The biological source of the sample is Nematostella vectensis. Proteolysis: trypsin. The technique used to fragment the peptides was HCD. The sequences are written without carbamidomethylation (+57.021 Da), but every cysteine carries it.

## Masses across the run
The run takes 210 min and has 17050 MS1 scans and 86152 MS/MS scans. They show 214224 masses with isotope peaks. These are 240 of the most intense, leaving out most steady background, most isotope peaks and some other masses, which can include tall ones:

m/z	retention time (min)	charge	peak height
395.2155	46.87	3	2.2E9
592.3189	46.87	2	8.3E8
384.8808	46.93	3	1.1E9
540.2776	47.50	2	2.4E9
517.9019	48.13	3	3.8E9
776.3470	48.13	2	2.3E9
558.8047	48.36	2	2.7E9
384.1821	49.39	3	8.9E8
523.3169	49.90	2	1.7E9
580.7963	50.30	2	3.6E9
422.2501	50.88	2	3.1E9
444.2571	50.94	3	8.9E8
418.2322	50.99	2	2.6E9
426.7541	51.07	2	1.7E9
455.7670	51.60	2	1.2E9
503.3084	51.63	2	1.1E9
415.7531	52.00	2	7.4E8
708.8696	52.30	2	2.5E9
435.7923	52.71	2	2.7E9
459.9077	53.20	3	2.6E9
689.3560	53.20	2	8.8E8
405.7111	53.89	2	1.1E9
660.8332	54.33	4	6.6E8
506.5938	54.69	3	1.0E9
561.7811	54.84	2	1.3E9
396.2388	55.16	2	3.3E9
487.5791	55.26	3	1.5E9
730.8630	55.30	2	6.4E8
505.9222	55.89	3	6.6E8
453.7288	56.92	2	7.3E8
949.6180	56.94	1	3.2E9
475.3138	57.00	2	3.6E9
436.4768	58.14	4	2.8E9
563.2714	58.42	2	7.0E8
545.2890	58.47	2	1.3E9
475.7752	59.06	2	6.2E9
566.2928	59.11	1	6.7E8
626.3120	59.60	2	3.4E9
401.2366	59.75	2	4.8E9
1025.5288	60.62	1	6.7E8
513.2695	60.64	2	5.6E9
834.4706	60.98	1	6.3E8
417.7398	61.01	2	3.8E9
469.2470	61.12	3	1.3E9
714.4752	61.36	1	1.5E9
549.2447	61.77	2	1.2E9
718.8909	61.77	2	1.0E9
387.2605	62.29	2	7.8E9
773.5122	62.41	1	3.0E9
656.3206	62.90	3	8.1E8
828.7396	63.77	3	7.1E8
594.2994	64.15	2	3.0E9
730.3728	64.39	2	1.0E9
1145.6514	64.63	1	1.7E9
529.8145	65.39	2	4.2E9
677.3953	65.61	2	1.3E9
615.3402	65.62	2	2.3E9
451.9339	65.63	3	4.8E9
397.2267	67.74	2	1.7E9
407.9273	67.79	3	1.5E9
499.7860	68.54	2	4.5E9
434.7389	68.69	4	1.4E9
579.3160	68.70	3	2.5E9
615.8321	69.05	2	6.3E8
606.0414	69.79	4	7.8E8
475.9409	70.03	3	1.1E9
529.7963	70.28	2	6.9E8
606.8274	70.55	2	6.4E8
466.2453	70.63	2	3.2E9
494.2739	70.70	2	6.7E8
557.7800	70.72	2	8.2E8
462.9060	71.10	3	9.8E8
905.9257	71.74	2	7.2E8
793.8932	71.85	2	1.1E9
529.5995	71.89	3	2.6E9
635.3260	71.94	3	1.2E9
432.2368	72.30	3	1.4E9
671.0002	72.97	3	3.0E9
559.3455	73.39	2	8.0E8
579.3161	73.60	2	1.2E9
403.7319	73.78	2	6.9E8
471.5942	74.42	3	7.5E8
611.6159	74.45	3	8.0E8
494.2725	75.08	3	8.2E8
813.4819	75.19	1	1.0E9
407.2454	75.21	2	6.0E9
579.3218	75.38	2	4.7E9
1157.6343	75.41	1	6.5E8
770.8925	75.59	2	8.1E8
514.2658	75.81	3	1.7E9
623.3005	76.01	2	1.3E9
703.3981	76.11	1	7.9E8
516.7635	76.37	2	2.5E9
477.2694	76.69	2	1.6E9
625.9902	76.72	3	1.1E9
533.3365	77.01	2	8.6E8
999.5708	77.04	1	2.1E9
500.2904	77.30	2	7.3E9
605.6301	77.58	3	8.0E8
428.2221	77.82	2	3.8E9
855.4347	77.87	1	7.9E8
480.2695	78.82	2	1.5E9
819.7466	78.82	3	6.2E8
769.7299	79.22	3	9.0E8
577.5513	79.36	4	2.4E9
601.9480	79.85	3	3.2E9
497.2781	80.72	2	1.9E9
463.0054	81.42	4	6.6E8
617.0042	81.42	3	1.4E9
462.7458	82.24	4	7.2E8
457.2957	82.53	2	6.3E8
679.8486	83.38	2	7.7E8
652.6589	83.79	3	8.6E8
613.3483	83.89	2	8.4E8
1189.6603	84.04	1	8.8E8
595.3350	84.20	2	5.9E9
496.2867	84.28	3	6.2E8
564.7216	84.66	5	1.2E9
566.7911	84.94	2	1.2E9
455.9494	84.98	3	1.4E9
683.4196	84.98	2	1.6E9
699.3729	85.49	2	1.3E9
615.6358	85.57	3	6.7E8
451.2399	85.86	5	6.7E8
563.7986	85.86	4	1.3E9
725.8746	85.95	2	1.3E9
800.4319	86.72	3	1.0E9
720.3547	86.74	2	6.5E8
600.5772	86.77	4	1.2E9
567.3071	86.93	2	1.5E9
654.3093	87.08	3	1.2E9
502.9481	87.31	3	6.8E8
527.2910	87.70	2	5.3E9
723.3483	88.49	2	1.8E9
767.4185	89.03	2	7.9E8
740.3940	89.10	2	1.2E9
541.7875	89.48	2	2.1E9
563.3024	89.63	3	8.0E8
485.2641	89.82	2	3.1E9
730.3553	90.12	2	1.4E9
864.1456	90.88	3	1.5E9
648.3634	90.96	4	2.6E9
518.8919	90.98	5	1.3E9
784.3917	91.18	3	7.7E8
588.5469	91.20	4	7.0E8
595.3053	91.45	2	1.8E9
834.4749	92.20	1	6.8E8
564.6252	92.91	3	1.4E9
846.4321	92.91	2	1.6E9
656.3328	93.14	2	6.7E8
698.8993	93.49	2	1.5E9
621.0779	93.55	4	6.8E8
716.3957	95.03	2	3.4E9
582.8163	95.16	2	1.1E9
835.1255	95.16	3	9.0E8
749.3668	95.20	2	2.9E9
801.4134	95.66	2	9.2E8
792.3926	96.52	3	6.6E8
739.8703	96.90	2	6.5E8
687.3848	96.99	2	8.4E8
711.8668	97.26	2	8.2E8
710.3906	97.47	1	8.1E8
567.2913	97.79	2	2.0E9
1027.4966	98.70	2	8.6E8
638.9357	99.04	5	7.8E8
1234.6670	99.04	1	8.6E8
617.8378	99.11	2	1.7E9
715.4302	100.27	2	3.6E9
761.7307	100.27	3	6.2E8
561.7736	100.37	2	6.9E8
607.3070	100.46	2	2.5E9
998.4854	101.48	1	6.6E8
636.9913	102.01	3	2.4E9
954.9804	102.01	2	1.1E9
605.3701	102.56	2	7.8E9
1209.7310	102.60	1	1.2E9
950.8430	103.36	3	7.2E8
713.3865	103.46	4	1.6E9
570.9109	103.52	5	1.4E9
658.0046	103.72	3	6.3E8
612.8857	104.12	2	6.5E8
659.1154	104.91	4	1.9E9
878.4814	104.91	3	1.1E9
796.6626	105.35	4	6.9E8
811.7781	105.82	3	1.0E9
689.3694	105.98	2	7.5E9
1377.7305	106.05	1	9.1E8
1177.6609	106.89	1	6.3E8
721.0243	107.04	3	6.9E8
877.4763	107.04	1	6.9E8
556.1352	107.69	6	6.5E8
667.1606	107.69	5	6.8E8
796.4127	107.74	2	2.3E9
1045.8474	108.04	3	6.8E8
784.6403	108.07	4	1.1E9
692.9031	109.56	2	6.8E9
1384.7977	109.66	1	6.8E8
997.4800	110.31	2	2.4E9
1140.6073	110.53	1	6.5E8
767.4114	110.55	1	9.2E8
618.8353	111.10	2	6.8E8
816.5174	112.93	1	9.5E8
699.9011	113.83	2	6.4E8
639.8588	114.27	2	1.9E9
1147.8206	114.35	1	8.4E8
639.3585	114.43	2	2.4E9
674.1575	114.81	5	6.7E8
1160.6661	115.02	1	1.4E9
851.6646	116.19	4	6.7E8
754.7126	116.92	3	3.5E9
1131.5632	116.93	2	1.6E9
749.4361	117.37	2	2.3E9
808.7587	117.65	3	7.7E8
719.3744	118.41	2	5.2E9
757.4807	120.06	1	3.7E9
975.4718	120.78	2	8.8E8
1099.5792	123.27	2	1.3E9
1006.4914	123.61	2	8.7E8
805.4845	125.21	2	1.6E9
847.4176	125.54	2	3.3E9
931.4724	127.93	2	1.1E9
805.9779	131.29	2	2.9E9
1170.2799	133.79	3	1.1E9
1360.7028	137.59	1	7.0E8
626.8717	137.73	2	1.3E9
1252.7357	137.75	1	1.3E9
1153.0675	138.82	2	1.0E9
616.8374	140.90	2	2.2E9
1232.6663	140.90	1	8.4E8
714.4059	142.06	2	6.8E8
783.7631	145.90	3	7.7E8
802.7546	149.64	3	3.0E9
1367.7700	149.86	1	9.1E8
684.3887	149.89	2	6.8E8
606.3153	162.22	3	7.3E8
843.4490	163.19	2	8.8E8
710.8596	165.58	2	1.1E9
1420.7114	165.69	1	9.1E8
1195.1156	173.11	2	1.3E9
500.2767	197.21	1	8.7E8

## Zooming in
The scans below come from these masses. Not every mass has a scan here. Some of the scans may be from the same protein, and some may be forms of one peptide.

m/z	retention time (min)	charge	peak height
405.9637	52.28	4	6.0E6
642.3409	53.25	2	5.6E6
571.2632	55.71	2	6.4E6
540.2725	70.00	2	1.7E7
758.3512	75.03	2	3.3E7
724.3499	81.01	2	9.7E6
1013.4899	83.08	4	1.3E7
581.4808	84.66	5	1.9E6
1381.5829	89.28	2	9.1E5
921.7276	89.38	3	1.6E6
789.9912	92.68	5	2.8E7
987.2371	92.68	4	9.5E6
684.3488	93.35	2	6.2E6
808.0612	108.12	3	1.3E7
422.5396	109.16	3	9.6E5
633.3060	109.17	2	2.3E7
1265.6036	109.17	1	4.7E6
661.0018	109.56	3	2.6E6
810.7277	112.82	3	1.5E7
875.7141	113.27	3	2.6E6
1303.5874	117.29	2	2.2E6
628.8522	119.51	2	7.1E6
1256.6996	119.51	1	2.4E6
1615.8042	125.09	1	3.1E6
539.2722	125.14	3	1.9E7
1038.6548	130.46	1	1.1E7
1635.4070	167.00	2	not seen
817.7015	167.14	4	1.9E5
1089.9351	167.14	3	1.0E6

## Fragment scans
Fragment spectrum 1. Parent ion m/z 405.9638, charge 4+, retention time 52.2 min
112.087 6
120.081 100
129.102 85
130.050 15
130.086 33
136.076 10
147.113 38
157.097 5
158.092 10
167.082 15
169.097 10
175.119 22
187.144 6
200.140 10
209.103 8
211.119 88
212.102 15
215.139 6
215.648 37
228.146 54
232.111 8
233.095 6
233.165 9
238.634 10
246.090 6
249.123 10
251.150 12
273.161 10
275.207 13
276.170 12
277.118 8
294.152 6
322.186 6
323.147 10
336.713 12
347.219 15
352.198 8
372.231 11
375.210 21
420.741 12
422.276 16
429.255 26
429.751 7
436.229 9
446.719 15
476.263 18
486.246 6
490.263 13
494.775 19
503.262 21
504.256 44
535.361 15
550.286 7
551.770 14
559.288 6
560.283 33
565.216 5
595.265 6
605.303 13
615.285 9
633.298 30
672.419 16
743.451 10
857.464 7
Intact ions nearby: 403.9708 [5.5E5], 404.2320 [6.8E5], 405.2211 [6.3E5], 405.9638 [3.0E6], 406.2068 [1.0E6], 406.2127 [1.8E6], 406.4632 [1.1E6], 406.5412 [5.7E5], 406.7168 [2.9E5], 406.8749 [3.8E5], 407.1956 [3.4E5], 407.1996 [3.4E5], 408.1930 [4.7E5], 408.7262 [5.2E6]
Candidate peptides:
1) ARFEEMNAHLFKK | confident, 99%
Protein: Heat shock protein 70 (NEMVEDRAFT_v1g195315, A7T144)
Peak assignments: 120.081 = imm F; 211.119 = b2-17; 129.102 = y1-18; 228.146 = b2; 504.256 = b4; 147.113 = y1; 130.086 = y1-17; 633.298 = b5; 429.255 = y7(2+); 375.210 = b3; 494.775 = y8(2+); 476.263 = a4; 672.419 = y5; 422.276 = y3; 347.219 = a3; 535.361 = y4; 275.207 = y2; 605.303 = a5; 336.713 = y5(2+); 251.150 = internal-HL; 420.741 = y7-17(2+); 276.170 = internal-FK; 372.231 = y6(2+); 743.451 = y6; 249.123 = internal-FE-28; 323.147 = internal-NAH; 615.285 = b5-18; 436.229 = internal-NAHL; 277.118 = internal-FE; 209.103 = internal-AH; 550.286 = y9-18(2+); 322.186 = internal-AHL; 559.288 = y9(2+); 246.090 = internal-MN; 112.087 = imm R-17; 486.246 = b4-18

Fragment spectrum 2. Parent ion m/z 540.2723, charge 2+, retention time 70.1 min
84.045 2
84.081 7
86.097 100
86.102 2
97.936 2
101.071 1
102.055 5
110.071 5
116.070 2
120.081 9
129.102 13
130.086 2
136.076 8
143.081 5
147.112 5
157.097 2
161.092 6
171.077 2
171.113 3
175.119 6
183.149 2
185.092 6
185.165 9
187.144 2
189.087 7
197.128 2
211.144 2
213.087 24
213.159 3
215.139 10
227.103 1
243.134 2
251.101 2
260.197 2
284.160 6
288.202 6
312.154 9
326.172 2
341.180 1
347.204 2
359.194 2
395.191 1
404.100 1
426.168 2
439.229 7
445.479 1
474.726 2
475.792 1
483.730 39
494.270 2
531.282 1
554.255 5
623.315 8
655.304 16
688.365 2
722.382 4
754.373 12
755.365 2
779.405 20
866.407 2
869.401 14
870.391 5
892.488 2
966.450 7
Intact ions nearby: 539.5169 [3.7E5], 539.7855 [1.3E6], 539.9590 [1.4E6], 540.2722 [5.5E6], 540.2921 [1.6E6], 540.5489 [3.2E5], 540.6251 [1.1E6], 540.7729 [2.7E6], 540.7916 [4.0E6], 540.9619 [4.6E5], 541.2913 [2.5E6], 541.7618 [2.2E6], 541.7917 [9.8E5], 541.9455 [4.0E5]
Candidate peptides:
1) IPDVTDYTR | confident, 99%
Protein: WSC domain-containing protein (NEMVEDRAFT_v1g217904, A7SV14)
Peak assignments: 86.097 = imm L/I; 483.730 = y8(2+); 213.087 = internal-PD; 655.304 = y5; 869.401 = y7; 754.373 = y6; 312.154 = internal-PDV; 136.076 = imm Y; 439.229 = y3; 966.450 = y8; 175.119 = y1; 185.092 = internal-PD-28; 554.255 = y4; 474.726 = y8-18(2+); 211.144 = b2; 183.149 = a2; 326.172 = b3

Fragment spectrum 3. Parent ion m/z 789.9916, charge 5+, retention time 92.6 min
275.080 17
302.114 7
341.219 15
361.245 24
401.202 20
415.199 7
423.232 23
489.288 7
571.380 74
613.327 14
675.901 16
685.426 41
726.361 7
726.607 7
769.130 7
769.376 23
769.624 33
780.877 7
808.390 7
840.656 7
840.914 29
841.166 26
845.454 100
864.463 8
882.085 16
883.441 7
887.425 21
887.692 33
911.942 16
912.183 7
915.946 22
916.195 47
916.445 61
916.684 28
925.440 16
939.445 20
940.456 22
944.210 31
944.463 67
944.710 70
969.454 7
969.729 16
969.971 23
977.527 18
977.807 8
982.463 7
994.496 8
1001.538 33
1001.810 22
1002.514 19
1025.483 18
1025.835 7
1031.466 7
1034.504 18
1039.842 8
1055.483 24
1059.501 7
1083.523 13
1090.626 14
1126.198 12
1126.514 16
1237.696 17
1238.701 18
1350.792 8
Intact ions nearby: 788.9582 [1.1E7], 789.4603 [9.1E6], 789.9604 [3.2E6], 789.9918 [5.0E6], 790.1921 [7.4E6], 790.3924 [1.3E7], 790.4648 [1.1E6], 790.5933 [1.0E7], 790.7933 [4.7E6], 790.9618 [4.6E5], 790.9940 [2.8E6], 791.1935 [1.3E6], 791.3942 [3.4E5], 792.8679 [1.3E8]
Candidate peptides:
1) ATLDWLEHNQSAEKEEIDAHQKELEGVCNPIITK | fairly confident, 90%
Protein: Heat shock protein 70 (NEMVEDRAFT_v1g195315, A7T144)
Peak assignments: 845.454 = y7; 571.380 = y5; 685.426 = y6; 1001.538 = y9; 361.245 = y3; 1055.483 = b18(2+); 423.232 = y7(2+); 401.202 = b4; 939.445 = b24(3+); 1034.504 = b27(3+); 613.327 = y11-18(2+); 1039.842 = y27(3+); 415.199 = internal-LDW; 982.463 = b25(3+)

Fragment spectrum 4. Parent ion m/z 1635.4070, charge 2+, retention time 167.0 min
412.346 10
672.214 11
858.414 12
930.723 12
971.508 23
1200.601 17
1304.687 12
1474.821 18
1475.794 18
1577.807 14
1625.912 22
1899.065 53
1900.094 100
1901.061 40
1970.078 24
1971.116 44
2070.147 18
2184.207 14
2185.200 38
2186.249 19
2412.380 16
Candidate peptides:
1) SEATQDLLLLDVAPLTLGLETAGGVMTAAIKR selected as M+2 | tentative, 60%
2) none of these | tentative, 40%
Protein: Heat shock protein 70 (NEMVEDRAFT_v1g195315, A7T144), if the peptide is right
Peak assignments: 1899.065 = y19; 2185.200 = y22 isotope; 1970.078 = y20; 971.508 = b9; 1625.912 = p-17(2+); 1474.821 = y15; 2184.207 = y22; 1304.687 = y13; 858.414 = b8

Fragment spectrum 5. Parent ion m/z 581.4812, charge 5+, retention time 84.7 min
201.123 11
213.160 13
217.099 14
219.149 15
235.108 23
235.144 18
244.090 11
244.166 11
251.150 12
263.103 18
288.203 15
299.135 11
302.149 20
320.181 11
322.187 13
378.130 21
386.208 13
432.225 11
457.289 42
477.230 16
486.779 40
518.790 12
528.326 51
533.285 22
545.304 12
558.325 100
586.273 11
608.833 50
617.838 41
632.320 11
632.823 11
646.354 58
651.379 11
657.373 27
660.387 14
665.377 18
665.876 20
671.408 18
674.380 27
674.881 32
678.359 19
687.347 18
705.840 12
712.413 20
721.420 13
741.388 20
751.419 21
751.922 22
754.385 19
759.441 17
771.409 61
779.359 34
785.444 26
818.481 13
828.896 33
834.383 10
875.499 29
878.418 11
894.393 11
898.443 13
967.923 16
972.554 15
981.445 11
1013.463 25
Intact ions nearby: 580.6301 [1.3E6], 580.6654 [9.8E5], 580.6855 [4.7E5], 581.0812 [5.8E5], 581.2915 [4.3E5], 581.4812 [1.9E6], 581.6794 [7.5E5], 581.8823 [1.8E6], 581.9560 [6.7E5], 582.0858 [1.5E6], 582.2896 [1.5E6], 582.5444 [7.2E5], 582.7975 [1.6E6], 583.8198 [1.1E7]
Candidate peptides:
1) FDDPGVKDDMKHWSFEVVNEAGRPK | fairly confident, 90%
Protein: Heat shock protein 70 (NEMVEDRAFT_v1g195315, A7T144)
Peak assignments: 771.409 = y7; 528.326 = y5; 457.289 = y4; 657.373 = y6; 235.108 = a2; 378.130 = b3; 754.385 = y7-17; 263.103 = b2; 967.923 = b16(2+); 386.208 = y7(2+); 244.166 = y2; 894.393 = b15-18(2+); 320.181 = y6-18(2+)

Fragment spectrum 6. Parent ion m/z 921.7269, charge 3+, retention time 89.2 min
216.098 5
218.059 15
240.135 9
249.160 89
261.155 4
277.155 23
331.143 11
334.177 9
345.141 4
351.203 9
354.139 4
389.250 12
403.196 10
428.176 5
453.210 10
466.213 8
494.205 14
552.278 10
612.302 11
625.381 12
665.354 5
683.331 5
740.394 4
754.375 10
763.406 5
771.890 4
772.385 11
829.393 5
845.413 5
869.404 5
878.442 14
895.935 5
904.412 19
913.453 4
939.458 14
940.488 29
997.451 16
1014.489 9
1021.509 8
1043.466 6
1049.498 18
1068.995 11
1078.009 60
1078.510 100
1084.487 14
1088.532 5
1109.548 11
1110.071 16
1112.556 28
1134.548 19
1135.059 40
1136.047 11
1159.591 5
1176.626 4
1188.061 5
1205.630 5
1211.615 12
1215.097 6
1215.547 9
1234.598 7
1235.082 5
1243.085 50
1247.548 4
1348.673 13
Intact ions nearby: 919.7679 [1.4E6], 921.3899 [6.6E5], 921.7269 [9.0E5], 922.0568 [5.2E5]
Candidate peptides:
1) SDGYSVFGVQSGGNCYSGADAASTYNK selected as M+1 | fairly confident, 85%
2) none of these | doubtful, 15%
Protein: WSC domain-containing protein (NEMVEDRAFT_v1g217904, A7SV14)
Peak assignments: 997.451 = y10; 1084.487 = y11; 612.302 = y5; 754.375 = y7; 869.404 = y8; 683.331 = y6; 261.155 = y2; 1247.548 = y12

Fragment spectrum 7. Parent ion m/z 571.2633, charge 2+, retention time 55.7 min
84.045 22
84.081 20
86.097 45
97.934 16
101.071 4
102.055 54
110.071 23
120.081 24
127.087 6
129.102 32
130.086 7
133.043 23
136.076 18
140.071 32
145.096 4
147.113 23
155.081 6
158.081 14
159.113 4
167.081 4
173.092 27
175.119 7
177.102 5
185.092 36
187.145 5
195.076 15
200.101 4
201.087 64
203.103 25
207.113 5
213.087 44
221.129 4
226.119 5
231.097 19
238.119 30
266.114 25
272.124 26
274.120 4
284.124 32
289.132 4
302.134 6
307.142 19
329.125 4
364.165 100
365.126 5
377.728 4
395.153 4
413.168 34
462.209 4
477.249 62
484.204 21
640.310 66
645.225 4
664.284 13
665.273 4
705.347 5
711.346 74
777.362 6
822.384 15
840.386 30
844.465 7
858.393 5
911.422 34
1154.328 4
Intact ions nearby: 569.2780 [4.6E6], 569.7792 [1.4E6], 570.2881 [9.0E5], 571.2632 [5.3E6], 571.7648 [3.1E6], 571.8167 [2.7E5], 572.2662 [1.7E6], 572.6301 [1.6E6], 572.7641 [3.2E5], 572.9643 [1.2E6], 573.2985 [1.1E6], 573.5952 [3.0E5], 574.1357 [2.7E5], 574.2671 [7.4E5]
Candidate peptides:
1) ETAEAYLGCK | confident, 99%
Protein: Heat shock protein 70 (NEMVEDRAFT_v1g195315, A7T144)
Peak assignments: 364.165 = y3; 711.346 = y6; 640.310 = y5; 201.087 = internal-AE; 477.249 = y4; 102.055 = a1; 86.097 = imm L/I; 213.087 = b2-18; 413.168 = b4-18; 911.422 = y8; 129.102 = y1-18; 284.124 = b3-18; 840.386 = y7; 173.092 = internal-TA; 272.124 = internal-AEA; 203.103 = a2; 133.043 = imm C(cam); 147.113 = y1; 84.045 = imm E-18; 484.204 = b5-18; 84.081 = imm K-17; 231.097 = b2; 307.142 = y2; 136.076 = imm Y; 822.384 = y7-18; 130.086 = y1-17; 302.134 = b3; 155.081 = internal-TA-18; 145.096 = internal-TA-28; 665.273 = b6; 289.132 = y2-18

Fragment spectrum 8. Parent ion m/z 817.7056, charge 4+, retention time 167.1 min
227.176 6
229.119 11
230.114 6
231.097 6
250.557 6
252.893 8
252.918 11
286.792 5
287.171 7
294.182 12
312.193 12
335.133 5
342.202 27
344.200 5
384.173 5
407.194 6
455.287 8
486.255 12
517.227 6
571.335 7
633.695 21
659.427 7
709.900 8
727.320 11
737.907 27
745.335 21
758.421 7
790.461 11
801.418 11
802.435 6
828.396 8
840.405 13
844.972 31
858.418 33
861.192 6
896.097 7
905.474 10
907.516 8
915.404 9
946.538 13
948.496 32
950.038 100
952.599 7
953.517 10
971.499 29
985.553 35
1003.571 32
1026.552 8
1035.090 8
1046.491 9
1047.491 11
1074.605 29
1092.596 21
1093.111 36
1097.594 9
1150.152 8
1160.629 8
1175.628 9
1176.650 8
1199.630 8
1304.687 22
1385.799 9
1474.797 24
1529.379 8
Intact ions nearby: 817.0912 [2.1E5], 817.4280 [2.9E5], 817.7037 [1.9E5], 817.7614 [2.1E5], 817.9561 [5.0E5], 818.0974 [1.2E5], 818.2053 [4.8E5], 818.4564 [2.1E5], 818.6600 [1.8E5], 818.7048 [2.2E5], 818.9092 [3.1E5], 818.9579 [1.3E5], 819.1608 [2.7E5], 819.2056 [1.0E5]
Candidate peptides:
1) SEATQDLLLLDVAPLTLGLETAGGVMTAAIKR | confident, 99%
Protein: Heat shock protein 70 (NEMVEDRAFT_v1g195315, A7T144)
Peak assignments: 950.038 = y19(2+); 985.553 = y20(2+); 858.418 = b8; 1003.571 = y10; 844.972 = y17(2+); 1074.605 = y11; 971.499 = b9; 342.202 = internal-DLL; 737.907 = y15(2+); 1474.797 = y15; 1304.687 = y13; 745.335 = b7; 1092.596 = y22(2+); 633.695 = y19(3+); 840.405 = b8-18; 946.538 = y9; 294.182 = internal-PLT-18; 312.193 = internal-PLT; 229.119 = internal-DL; 790.461 = y7; 727.320 = b7-18; 455.287 = internal-DLLL; 1035.090 = y21(2+); 1199.630 = b11; 659.427 = y6; 517.227 = b5; 230.114 = internal-TQ; 231.097 = internal-ET; 227.176 = internal-LL

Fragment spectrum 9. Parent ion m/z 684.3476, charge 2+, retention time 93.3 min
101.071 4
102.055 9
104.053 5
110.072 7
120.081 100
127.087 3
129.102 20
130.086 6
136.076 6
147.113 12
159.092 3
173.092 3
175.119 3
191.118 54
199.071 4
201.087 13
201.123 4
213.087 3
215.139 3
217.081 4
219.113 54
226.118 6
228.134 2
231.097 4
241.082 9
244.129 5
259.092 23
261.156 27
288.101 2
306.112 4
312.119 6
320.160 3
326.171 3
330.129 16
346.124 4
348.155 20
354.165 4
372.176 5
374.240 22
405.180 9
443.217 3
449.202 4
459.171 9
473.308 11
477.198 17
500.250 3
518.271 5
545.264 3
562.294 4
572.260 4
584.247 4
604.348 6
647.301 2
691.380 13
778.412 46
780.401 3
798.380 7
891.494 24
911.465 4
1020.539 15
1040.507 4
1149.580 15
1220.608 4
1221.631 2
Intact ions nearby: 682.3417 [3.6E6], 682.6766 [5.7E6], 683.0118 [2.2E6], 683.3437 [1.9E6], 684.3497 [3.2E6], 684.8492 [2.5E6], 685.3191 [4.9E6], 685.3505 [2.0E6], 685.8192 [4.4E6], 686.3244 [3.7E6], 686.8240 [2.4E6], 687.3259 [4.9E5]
Candidate peptides:
1) FAEEISSMVLNK | confident, 99%
Protein: Heat shock protein 70 (NEMVEDRAFT_v1g195315, A7T144)
Peak assignments: 120.081 = imm F; 191.118 = a2; 219.113 = b2; 778.412 = y7; 261.156 = y2; 891.494 = y8; 259.092 = internal-EE; 374.240 = y3; 348.155 = b3; 129.102 = y1-18; 477.198 = b4; 330.129 = internal-AEE; 1149.580 = y10; 1020.539 = y9; 201.087 = internal-AE; 691.380 = y6; 147.113 = y1; 473.308 = y4; 241.082 = internal-EE-18; 102.055 = imm E; 405.180 = internal-SSMV; 604.348 = y5; 130.086 = y1-17; 312.119 = internal-AEE-18; 104.053 = imm M; 372.176 = internal-EEI; 244.129 = y2-17; 449.202 = a4; 354.165 = internal-EEI-18; 306.112 = internal-SSM; 231.097 = internal-EE-28; 1220.608 = y11; 201.123 = internal-IS; 173.092 = internal-AE-28; 443.217 = internal-AEEI; 320.160 = a3; 288.101 = internal-SSM-18; 228.134 = internal-LN

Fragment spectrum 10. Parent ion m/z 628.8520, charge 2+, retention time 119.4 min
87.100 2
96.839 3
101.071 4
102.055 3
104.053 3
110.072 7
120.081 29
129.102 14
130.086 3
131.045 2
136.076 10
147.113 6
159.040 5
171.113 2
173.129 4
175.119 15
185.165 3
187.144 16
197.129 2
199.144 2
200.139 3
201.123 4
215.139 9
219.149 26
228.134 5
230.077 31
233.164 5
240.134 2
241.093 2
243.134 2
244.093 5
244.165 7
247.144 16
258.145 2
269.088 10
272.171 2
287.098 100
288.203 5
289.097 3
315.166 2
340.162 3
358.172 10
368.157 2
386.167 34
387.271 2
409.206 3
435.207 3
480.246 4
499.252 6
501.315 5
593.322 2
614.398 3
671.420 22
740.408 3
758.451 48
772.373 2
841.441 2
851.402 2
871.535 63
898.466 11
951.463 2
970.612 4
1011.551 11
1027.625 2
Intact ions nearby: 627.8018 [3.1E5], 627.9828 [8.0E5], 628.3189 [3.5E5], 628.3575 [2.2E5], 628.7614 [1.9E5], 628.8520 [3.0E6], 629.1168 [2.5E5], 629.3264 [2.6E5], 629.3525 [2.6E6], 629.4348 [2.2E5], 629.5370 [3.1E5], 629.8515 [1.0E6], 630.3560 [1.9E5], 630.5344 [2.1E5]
Candidate peptides:
1) (+43.01)-DAGVISGLNVLR | fairly confident, 85%
2) none of these | doubtful, 15%
Protein: Heat shock protein 70 (NEMVEDRAFT_v1g195315, A7T144)
Peak assignments: 287.098 = b3; 871.535 = y8; 758.451 = y7; 386.167 = b4; 230.077 = b2; 671.420 = y6; 175.119 = y1; 269.088 = b3-18; 358.172 = a4; 499.252 = b5; 501.315 = y4; 288.203 = y2; 228.134 = internal-LN; 159.040 = b1; 201.123 = internal-IS; 173.129 = internal-IS-28; 970.612 = y9; 614.398 = y5; 200.139 = internal-LN-28; 171.113 = internal-GL; 1027.625 = y10; 131.045 = a1; 258.145 = internal-ISG; 387.271 = y3; 240.134 = internal-ISG-18; 368.157 = b4-18

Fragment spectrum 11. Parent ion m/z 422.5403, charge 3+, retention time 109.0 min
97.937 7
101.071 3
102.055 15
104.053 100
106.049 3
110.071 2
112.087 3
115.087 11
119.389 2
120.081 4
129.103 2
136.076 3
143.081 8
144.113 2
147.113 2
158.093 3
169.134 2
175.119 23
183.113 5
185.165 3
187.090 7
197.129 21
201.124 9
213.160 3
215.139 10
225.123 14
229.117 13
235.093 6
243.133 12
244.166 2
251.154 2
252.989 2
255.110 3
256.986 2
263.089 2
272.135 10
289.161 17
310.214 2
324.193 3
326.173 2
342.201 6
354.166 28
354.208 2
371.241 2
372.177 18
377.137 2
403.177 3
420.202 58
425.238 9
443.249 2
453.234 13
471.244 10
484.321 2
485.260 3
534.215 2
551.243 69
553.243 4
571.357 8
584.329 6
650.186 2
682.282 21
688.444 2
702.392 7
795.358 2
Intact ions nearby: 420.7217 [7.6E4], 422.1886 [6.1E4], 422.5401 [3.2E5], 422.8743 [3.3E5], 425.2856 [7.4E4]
Candidate peptides:
1) ELEVLMMMNR | confident, 99%
Protein: 60S ribosomal protein L32 (NEMVEDRAFT_v1g240738, A7RU93)
Peak assignments: 104.053 = imm M; 551.243 = y4; 420.202 = y3; 354.166 = b3-18; 175.119 = y1; 682.282 = y5; 372.177 = b3; 289.161 = y2; 102.055 = a1; 225.123 = b2-18; 453.234 = b4-18; 229.117 = internal-EV; 243.133 = b2; 215.139 = a2; 272.135 = y2-17; 471.244 = b4; 201.124 = internal-EV-28; 342.201 = internal-LEV; 584.329 = b5; 235.093 = internal-MM-28; 403.177 = y3-17; 213.160 = internal-VL; 158.093 = y1-17; 324.193 = internal-LEV-18; 112.087 = imm R-17; 185.165 = internal-VL-28; 534.215 = y4-17; 443.249 = a4; 263.089 = internal-MM

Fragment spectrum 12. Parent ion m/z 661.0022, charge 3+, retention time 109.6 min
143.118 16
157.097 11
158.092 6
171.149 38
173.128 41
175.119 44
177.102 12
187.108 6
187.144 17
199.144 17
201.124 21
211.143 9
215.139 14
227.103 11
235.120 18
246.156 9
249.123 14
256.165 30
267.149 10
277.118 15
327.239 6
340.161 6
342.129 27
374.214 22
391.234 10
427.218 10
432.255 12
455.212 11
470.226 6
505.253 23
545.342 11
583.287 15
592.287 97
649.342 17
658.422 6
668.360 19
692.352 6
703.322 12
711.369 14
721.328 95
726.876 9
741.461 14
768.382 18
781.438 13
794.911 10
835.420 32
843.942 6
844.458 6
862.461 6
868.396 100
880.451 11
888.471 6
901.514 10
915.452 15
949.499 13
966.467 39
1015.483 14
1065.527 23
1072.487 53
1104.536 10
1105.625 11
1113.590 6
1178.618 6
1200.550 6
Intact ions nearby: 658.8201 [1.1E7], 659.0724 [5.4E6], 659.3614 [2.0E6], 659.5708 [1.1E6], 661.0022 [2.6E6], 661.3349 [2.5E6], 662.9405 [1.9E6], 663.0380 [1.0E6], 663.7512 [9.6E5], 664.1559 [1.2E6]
Candidate peptides:
1) VVKPEDIQGFFESMQAR | confident, 99%
Protein: Putative E3 ubiquitin-protein ligase UBR7 (NEMVEDRAFT_v1g114533, A7SDR6)
Peak assignments: 868.396 = y7; 592.287 = y5; 721.328 = y6; 1072.487 = y9; 175.119 = y1; 171.149 = a2; 342.129 = internal-PED; 505.253 = y4; 374.214 = y3; 668.360 = b6; 199.144 = b2; 277.118 = internal-FE; 249.123 = internal-FE-28; 949.499 = b9-17; 781.438 = b7; 703.322 = y6-18; 227.103 = internal-PE; 455.212 = internal-PEDI; 246.156 = y2; 1200.550 = y10; 327.239 = b3; 158.092 = y1-17; 470.226 = internal-KPED; 1113.590 = b10

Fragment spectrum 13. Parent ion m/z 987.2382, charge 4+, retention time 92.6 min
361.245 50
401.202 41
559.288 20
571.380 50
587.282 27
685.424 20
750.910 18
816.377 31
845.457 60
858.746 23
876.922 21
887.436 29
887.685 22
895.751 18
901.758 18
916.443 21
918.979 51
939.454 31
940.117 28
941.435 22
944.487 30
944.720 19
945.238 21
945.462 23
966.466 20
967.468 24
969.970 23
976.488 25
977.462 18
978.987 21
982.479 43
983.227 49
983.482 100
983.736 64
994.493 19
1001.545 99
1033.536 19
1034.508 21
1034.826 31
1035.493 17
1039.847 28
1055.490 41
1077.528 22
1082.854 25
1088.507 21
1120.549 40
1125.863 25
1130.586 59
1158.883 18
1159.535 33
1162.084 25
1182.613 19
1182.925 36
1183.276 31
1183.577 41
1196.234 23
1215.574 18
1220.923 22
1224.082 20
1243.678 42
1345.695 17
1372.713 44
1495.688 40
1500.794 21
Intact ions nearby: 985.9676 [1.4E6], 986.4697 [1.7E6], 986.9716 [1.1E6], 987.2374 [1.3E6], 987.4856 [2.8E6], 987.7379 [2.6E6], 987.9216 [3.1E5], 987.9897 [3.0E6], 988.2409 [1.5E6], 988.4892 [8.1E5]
The same neutral mass as scan 3, at another charge and at about the same time. Shared peaks include that scan's b25(3+), b27(3+), y3, y5, y6, y7, y9 and y27(3+).
Candidate peptides:
1) ATLDWLEHNQSAEKEEIDAHQKELEGVCNPIITK | confident, 99%
Protein: Heat shock protein 70 (NEMVEDRAFT_v1g195315, A7T144)
Peak assignments: 1001.545 = y9; 845.457 = y7; 1130.586 = y10; 918.979 = y16(2+); 571.380 = y5; 361.245 = y3; 1372.713 = y12; 982.479 = b25(3+); 1243.678 = y11; 1055.490 = b18(2+); 401.202 = b4; 1120.549 = y29(3+); 1495.688 = b13; 1159.535 = b20(2+); 939.454 = b24(3+); 1039.847 = y27(3+); 587.282 = b5; 1162.084 = y20(2+); 1082.854 = y28(3+); 976.488 = y17(2+); 1125.863 = b29(3+); 967.468 = b8 isotope; 858.746 = b22(3+); 1220.923 = y31(3+); 941.435 = b16(2+); 1500.794 = y13; 1034.508 = b27(3+); 876.922 = b15(2+); 559.288 = a5; 966.466 = b8; 685.424 = y6; 901.758 = b23(3+); 750.910 = y13(2+)

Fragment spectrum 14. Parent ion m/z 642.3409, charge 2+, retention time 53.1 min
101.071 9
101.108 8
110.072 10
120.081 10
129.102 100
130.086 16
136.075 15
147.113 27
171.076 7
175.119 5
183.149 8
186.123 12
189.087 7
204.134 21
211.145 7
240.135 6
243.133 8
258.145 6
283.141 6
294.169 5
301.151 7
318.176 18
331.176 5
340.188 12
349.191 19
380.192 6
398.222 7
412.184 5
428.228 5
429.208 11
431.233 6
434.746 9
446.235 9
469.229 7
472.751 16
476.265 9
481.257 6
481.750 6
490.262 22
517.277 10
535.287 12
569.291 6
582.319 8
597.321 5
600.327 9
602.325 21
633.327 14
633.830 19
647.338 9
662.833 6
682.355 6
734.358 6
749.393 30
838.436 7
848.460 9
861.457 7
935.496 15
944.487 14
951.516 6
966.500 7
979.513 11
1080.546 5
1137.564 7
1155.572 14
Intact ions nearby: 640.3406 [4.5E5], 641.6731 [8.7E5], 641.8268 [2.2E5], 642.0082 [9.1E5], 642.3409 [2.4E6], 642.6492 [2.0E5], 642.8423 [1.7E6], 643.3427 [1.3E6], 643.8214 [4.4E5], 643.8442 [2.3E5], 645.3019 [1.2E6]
Candidate peptides:
1) KGYSVFGVQNGK | confident, 99%
Protein: WSC domain-containing protein (NEMVEDRAFT_v1g217904, A7SV14)
Peak assignments: 129.102 = y1-18; 749.393 = y7; 147.113 = y1; 204.134 = y2; 602.325 = y6; 633.830 = p-17(2+); 318.176 = y3; 130.086 = y1-17; 136.075 = imm Y; 935.496 = y9; 1155.572 = y11; 535.287 = b5; 186.123 = b2; 429.208 = y4-17; 120.081 = imm F; 517.277 = b5-18; 446.235 = y4; 848.460 = y8; 101.071 = imm Q; 101.108 = a1; 301.151 = y3-17; 838.436 = b8; 1137.564 = b11; 966.500 = b9; 569.291 = b11(2+); 682.355 = b6; 1080.546 = b10; 428.228 = y4-18; 331.176 = b3-18

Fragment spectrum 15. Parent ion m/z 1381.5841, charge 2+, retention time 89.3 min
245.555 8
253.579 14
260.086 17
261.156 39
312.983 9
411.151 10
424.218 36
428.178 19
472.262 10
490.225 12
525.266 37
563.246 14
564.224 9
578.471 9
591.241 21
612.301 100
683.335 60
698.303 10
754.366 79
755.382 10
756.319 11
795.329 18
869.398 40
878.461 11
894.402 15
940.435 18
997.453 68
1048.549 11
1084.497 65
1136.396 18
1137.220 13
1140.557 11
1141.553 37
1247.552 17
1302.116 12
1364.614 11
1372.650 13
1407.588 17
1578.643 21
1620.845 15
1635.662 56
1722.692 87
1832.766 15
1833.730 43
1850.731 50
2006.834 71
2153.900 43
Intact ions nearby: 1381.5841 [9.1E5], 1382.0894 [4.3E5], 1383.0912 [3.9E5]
Candidate peptides:
1) SDGYSVFGVQSGGNCYSGADAASTYNK | confident, 99%
Protein: WSC domain-containing protein (NEMVEDRAFT_v1g217904, A7SV14)
Peak assignments: 612.301 = y5; 1722.692 = y17; 754.366 = y7; 2006.834 = y20; 997.453 = y10; 1084.497 = y11; 683.335 = y6; 1635.662 = y16; 1850.731 = y18; 1833.730 = y18-17; 2153.900 = y21; 869.398 = y8; 261.156 = y2; 525.266 = y4; 424.218 = y3; 591.241 = b6-18; 1578.643 = y15; 940.435 = y9; 795.329 = b8-18; 1247.552 = y12; 260.086 = b3; 1407.588 = y13; 894.402 = b9-18; 1832.766 = y18-18; 756.319 = b7

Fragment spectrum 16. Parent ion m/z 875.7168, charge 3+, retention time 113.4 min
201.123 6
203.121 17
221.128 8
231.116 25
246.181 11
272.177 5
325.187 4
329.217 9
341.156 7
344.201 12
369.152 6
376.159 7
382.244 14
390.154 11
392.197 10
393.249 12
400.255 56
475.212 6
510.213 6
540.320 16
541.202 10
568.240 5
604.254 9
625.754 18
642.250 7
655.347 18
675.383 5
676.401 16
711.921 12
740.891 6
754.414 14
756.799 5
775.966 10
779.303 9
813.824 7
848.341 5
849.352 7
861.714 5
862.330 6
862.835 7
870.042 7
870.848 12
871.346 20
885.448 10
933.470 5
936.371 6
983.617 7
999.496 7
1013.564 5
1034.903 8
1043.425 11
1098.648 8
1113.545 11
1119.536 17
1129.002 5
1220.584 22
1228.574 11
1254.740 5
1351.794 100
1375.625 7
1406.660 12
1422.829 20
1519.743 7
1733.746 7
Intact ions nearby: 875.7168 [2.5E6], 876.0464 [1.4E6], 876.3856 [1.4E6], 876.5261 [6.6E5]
Candidate peptides:
1) (+43.01)-STHGDTHLGGEDFDNNMVDFFVK | leaning, 80%
2) none of these | doubtful, 20%
Protein: Heat shock protein 70 (NEMVEDRAFT_v1g195315, A7T144), if the peptide is right
Peak assignments: 871.346 = b16(2+) isotope; 655.347 = y5; 625.754 = b12(2+); 540.320 = y4; 754.414 = y6; 870.848 = b16(2+); 393.249 = y3; 1043.425 = b19(2+); 390.154 = b7(2+); 1113.545 = y9; 246.181 = y2; 1228.574 = y10; 885.448 = y7; 541.202 = b5; 779.303 = b7; 1034.903 = b19-17(2+); 862.835 = b16-17(2+) isotope; 642.250 = b6; 813.824 = b15(2+); 999.496 = y8; 1375.625 = y11; 870.042 = p-17(3+); 341.156 = a3; 1733.746 = y15; 369.152 = b3; 862.330 = b16-17(2+); 475.212 = b9(2+); 936.371 = b17(2+); 568.240 = b11(2+); 756.799 = b14(2+); 1129.002 = y20(2+)

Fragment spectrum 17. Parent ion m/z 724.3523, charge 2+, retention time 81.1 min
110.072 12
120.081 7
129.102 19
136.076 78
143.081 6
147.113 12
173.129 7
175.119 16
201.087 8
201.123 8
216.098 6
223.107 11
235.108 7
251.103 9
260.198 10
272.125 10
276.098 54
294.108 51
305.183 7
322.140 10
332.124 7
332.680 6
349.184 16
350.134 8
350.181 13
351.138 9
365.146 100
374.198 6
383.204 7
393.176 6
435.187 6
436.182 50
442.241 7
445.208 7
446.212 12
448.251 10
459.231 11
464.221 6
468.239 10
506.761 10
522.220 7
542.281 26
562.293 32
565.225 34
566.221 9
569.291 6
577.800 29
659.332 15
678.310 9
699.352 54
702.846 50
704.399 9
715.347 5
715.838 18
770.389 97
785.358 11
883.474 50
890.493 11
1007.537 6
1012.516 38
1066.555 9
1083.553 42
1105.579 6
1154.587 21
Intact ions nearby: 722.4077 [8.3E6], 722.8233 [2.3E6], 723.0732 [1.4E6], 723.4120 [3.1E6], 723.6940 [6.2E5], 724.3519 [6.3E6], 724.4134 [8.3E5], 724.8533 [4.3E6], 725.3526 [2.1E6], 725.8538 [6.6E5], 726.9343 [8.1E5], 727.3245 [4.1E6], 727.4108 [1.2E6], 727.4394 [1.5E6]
Candidate peptides:
1) (+43.01)-SYAAEIAHNVSSR | fairly confident, 90%
Protein: 60S ribosomal protein L32 (NEMVEDRAFT_v1g240738, A7RU93)
Peak assignments: 365.146 = b3; 770.389 = y7; 136.076 = imm Y; 699.352 = y6; 276.098 = b2-18; 294.108 = b2; 883.474 = y8; 436.182 = b4; 1083.553 = y10; 1012.516 = y9; 565.225 = b5; 562.293 = y5; 577.800 = y11(2+); 542.281 = y10(2+); 1154.587 = y11; 715.838 = p-17(2+); 349.184 = y3; 175.119 = y1; 659.332 = y12(2+); 350.181 = y6(2+); 110.072 = imm H; 448.251 = y4; 272.125 = internal-AAE; 506.761 = y9(2+); 678.310 = b6; 201.087 = internal-AE; 442.241 = y8(2+); 235.108 = internal-YA; 143.081 = internal-AA; 569.291 = y11-17(2+); 435.187 = internal-YAAE; 715.347 = p-18(2+)

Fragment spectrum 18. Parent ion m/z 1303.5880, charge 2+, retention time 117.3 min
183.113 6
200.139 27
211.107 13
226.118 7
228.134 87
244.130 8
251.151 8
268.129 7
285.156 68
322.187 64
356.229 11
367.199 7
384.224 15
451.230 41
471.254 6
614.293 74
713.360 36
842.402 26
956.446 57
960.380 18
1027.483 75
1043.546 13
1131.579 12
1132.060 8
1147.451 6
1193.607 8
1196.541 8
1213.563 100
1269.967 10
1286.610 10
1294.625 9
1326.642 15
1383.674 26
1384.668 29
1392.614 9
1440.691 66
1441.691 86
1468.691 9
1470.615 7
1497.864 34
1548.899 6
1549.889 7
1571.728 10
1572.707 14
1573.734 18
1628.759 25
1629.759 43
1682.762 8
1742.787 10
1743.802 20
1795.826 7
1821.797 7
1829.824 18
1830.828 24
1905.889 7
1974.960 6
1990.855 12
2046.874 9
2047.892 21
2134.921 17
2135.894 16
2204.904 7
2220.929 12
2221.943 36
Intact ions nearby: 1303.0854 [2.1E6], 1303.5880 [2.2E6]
Candidate peptides:
1) NLGVSSGCSN(+0.98)GMGGIWANEVYEFR selected as M+1 | tentative, 60%
2) NLGVSSGCSNGMGGIWANEVYEFR selected as M+2 | doubtful, 30%
A deamidated peptide is hard to tell from a heavier isotope of the unmodified one.
Protein: WSC domain-containing protein (NEMVEDRAFT_v1g217904, A7SV14)
Peak assignments for the first candidate: 1213.563 = y9; 228.134 = b2; 1441.691 = y12 isotope; 1027.483 = y8; 614.293 = y4; 285.156 = b3; 1440.691 = y12; 322.187 = y2; 956.446 = y7; 1629.759 = y14 isotope; 451.230 = y3; 713.360 = y5; 2221.943 = y20; 1384.668 = y11 isotope; 200.139 = a2; 1383.674 = y11; 842.402 = y6; 1628.759 = y14; 1830.828 = y16; 2047.892 = y18; 1743.802 = y15; 960.380 = b10-17; 2134.921 = y19; 384.224 = b4; 1326.642 = y10; 211.107 = b2-17; 1990.855 = y17; 356.229 = a4; 1571.728 = y13; 1196.541 = y9-17; 244.130 = internal-GVS; 226.118 = internal-GVS-18; 268.129 = b3-17; 2204.904 = y20-17; 367.199 = b4-17; 471.254 = b5; 1147.451 = b12-18

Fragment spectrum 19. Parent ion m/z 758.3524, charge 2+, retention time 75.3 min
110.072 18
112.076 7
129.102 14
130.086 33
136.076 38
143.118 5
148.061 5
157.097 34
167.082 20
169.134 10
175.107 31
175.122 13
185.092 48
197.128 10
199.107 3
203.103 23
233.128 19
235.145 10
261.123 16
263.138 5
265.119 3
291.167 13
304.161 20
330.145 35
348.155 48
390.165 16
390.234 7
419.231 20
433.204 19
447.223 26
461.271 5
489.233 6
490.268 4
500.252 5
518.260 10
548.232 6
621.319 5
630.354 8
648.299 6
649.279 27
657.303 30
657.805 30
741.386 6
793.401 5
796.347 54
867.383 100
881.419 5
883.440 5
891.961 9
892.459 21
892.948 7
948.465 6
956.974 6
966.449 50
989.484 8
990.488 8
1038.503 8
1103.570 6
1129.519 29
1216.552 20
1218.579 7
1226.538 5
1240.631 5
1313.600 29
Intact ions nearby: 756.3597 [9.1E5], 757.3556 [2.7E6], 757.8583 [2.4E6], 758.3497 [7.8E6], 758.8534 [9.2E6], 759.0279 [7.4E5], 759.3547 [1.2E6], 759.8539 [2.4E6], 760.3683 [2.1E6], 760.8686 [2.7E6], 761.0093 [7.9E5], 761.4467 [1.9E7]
Candidate peptides:
1) TTPSYVAFTDEER | confident, 99%
Protein: Heat shock protein 70 (NEMVEDRAFT_v1g195315, A7T144)
Peak assignments: 867.383 = y7; 796.347 = y6; 966.449 = y8; 348.155 = internal-PSY; 185.092 = b2-18; 136.076 = imm Y; 330.145 = internal-PSY-18; 175.107 = a2; 657.805 = y11(2+) isotope; 657.303 = y11(2+); 1313.600 = y11; 1129.519 = y9; 649.279 = y5; 447.223 = internal-PSYV; 203.103 = b2; 1216.552 = y10; 419.231 = internal-VAFT; 304.161 = y2; 433.204 = y3; 390.165 = y6-17(2+); 175.122 = y1; 518.260 = internal-PSYVA; 235.145 = internal-YV-28; 548.232 = y4; 648.299 = y11-18(2+); 263.138 = internal-YV; 199.107 = internal-TP

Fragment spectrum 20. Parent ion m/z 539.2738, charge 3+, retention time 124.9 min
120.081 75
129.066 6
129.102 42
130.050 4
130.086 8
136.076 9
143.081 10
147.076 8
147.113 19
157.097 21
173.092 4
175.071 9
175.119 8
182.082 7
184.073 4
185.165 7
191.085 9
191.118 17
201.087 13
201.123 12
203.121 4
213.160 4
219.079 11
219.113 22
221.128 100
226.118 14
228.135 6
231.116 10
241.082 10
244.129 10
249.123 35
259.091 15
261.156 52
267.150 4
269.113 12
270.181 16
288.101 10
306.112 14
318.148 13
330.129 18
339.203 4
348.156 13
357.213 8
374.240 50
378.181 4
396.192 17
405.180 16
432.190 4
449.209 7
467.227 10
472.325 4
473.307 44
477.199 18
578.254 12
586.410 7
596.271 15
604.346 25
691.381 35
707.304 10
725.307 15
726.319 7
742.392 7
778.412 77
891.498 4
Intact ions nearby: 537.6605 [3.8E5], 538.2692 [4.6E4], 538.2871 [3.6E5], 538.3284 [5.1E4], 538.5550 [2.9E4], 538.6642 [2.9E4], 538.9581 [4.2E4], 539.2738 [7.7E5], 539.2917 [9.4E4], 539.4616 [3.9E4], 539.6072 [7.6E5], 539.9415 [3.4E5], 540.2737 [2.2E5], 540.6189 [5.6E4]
Compared with scan 9, this peptide measures about 248.12 Da heavier. Shared peaks include scan 9's y1, y2, y3, y4, y5, y6, y7 and y8. Moved by the same mass: that scan's b2 to 467.227 (b4 here), b3 to 596.271 (b5 here), b4 to 725.307 (b6 here).
Candidate peptides:
1) TFFAEEISSMVLNK | confident, 99%
Protein: Heat shock protein 70 (NEMVEDRAFT_v1g195315, A7T144)
Peak assignments: 221.128 = a2; 778.412 = y7; 120.081 = imm F; 261.156 = y2; 374.240 = y3; 473.307 = y4; 129.102 = y1-18; 691.381 = y6; 249.123 = b2; 604.346 = y5; 219.113 = internal-FA; 147.113 = y1; 477.199 = internal-FAEE; 330.129 = internal-AEE; 191.118 = internal-FA-28; 396.192 = b3; 405.180 = internal-SSMV; 259.091 = internal-EE; 725.307 = b6; 596.271 = b5; 306.112 = internal-SSM; 318.148 = internal-SMV; 348.156 = internal-FAE; 201.087 = internal-AE; 201.123 = internal-IS; 219.079 = internal-SM; 288.101 = internal-SSM-18; 467.227 = b4; 241.082 = internal-EE-18; 707.304 = b6-18; 231.116 = b2-18; 244.129 = y2-17; 191.085 = internal-SM-28; 175.071 = internal-SS; 357.213 = y3-17; 130.086 = y1-17; 147.076 = internal-SS-28; 185.165 = internal-VL-28; 228.135 = internal-LN; 173.092 = internal-AE-28; 378.181 = b3-18; 213.160 = internal-VL; 891.498 = y8

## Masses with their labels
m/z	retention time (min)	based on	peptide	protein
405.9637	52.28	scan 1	ARFEEMNAHLFKK	Heat shock protein 70 (A7T144)
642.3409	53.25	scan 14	KGYSVFGVQNGK	WSC domain-containing protein (A7SV14)
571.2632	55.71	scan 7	ETAEAYLGCK	Heat shock protein 70 (A7T144)
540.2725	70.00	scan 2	IPDVTDYTR	WSC domain-containing protein (A7SV14)
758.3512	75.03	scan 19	TTPSYVAFTDEER	Heat shock protein 70 (A7T144)
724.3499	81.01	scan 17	(+43.01)-SYAAEIAHNVSSR	60S ribosomal protein L32 (A7RU93)
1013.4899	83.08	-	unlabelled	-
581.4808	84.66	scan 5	FDDPGVKDDMKHWSFEVVNEAGRPK	Heat shock protein 70 (A7T144)
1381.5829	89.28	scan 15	SDGYSVFGVQSGGNCYSGADAASTYNK	WSC domain-containing protein (A7SV14)
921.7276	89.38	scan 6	SDGYSVFGVQSGGNCYSGADAASTYNK selected as M+1	WSC domain-containing protein (A7SV14)
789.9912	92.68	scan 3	ATLDWLEHNQSAEKEEIDAHQKELEGVCNPIITK	Heat shock protein 70 (A7T144)
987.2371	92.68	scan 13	ATLDWLEHNQSAEKEEIDAHQKELEGVCNPIITK	Heat shock protein 70 (A7T144)
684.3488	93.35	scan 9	FAEEISSMVLNK	Heat shock protein 70 (A7T144)
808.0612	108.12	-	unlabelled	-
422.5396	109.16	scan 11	ELEVLMMMNR	60S ribosomal protein L32 (A7RU93)
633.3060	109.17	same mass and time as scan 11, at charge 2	ELEVLMMMNR	60S ribosomal protein L32 (A7RU93)
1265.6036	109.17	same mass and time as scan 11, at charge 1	ELEVLMMMNR	60S ribosomal protein L32 (A7RU93)
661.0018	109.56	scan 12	VVKPEDIQGFFESMQAR	Putative E3 ubiquitin-protein ligase UBR7 (A7SDR6)
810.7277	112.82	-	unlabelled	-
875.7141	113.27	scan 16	(+43.01)-STHGDTHLGGEDFDNNMVDFFVK (uncertain)	Heat shock protein 70 (A7T144), if the peptide is right
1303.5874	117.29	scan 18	NLGVSSGCSN(+0.98)GMGGIWANEVYEFR selected as M+1 (uncertain)	WSC domain-containing protein (A7SV14)
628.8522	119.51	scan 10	(+43.01)-DAGVISGLNVLR	Heat shock protein 70 (A7T144)
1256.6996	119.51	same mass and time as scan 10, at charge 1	(+43.01)-DAGVISGLNVLR	Heat shock protein 70 (A7T144)
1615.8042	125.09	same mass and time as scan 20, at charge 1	TFFAEEISSMVLNK	Heat shock protein 70 (A7T144)
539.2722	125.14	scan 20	TFFAEEISSMVLNK	Heat shock protein 70 (A7T144)
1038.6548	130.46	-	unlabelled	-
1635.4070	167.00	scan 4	SEATQDLLLLDVAPLTLGLETAGGVMTAAIKR selected as M+2 (uncertain)	Heat shock protein 70 (A7T144), if the peptide is right
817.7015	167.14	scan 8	SEATQDLLLLDVAPLTLGLETAGGVMTAAIKR	Heat shock protein 70 (A7T144)
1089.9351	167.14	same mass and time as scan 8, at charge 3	SEATQDLLLLDVAPLTLGLETAGGVMTAAIKR	Heat shock protein 70 (A7T144)

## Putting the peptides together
- Scans 1, 3, 5, 7, 8, 9, 10, 13, 19 and 20: 9 peptides of Heat shock protein 70 (NEMVEDRAFT_v1g195315, A7T144). These scans cover residues 37-49, 78-102, 113-126, 129-138, 160-171, 300-312, 386-417 and 577-610 of its 653 residues. Scans 4 and 16 may belong here too.
- Scans 2, 6, 14, 15 and 18: 4 peptides of WSC domain-containing protein (NEMVEDRAFT_v1g217904, A7SV14). These scans cover residues 11-19, 52-63, 77-100 and 140-166 of its 326 residues.
- Scans 11 and 17: 2 peptides of 60S ribosomal protein L32 (NEMVEDRAFT_v1g240738, A7RU93). These scans cover residues 82-104 of its 133 residues.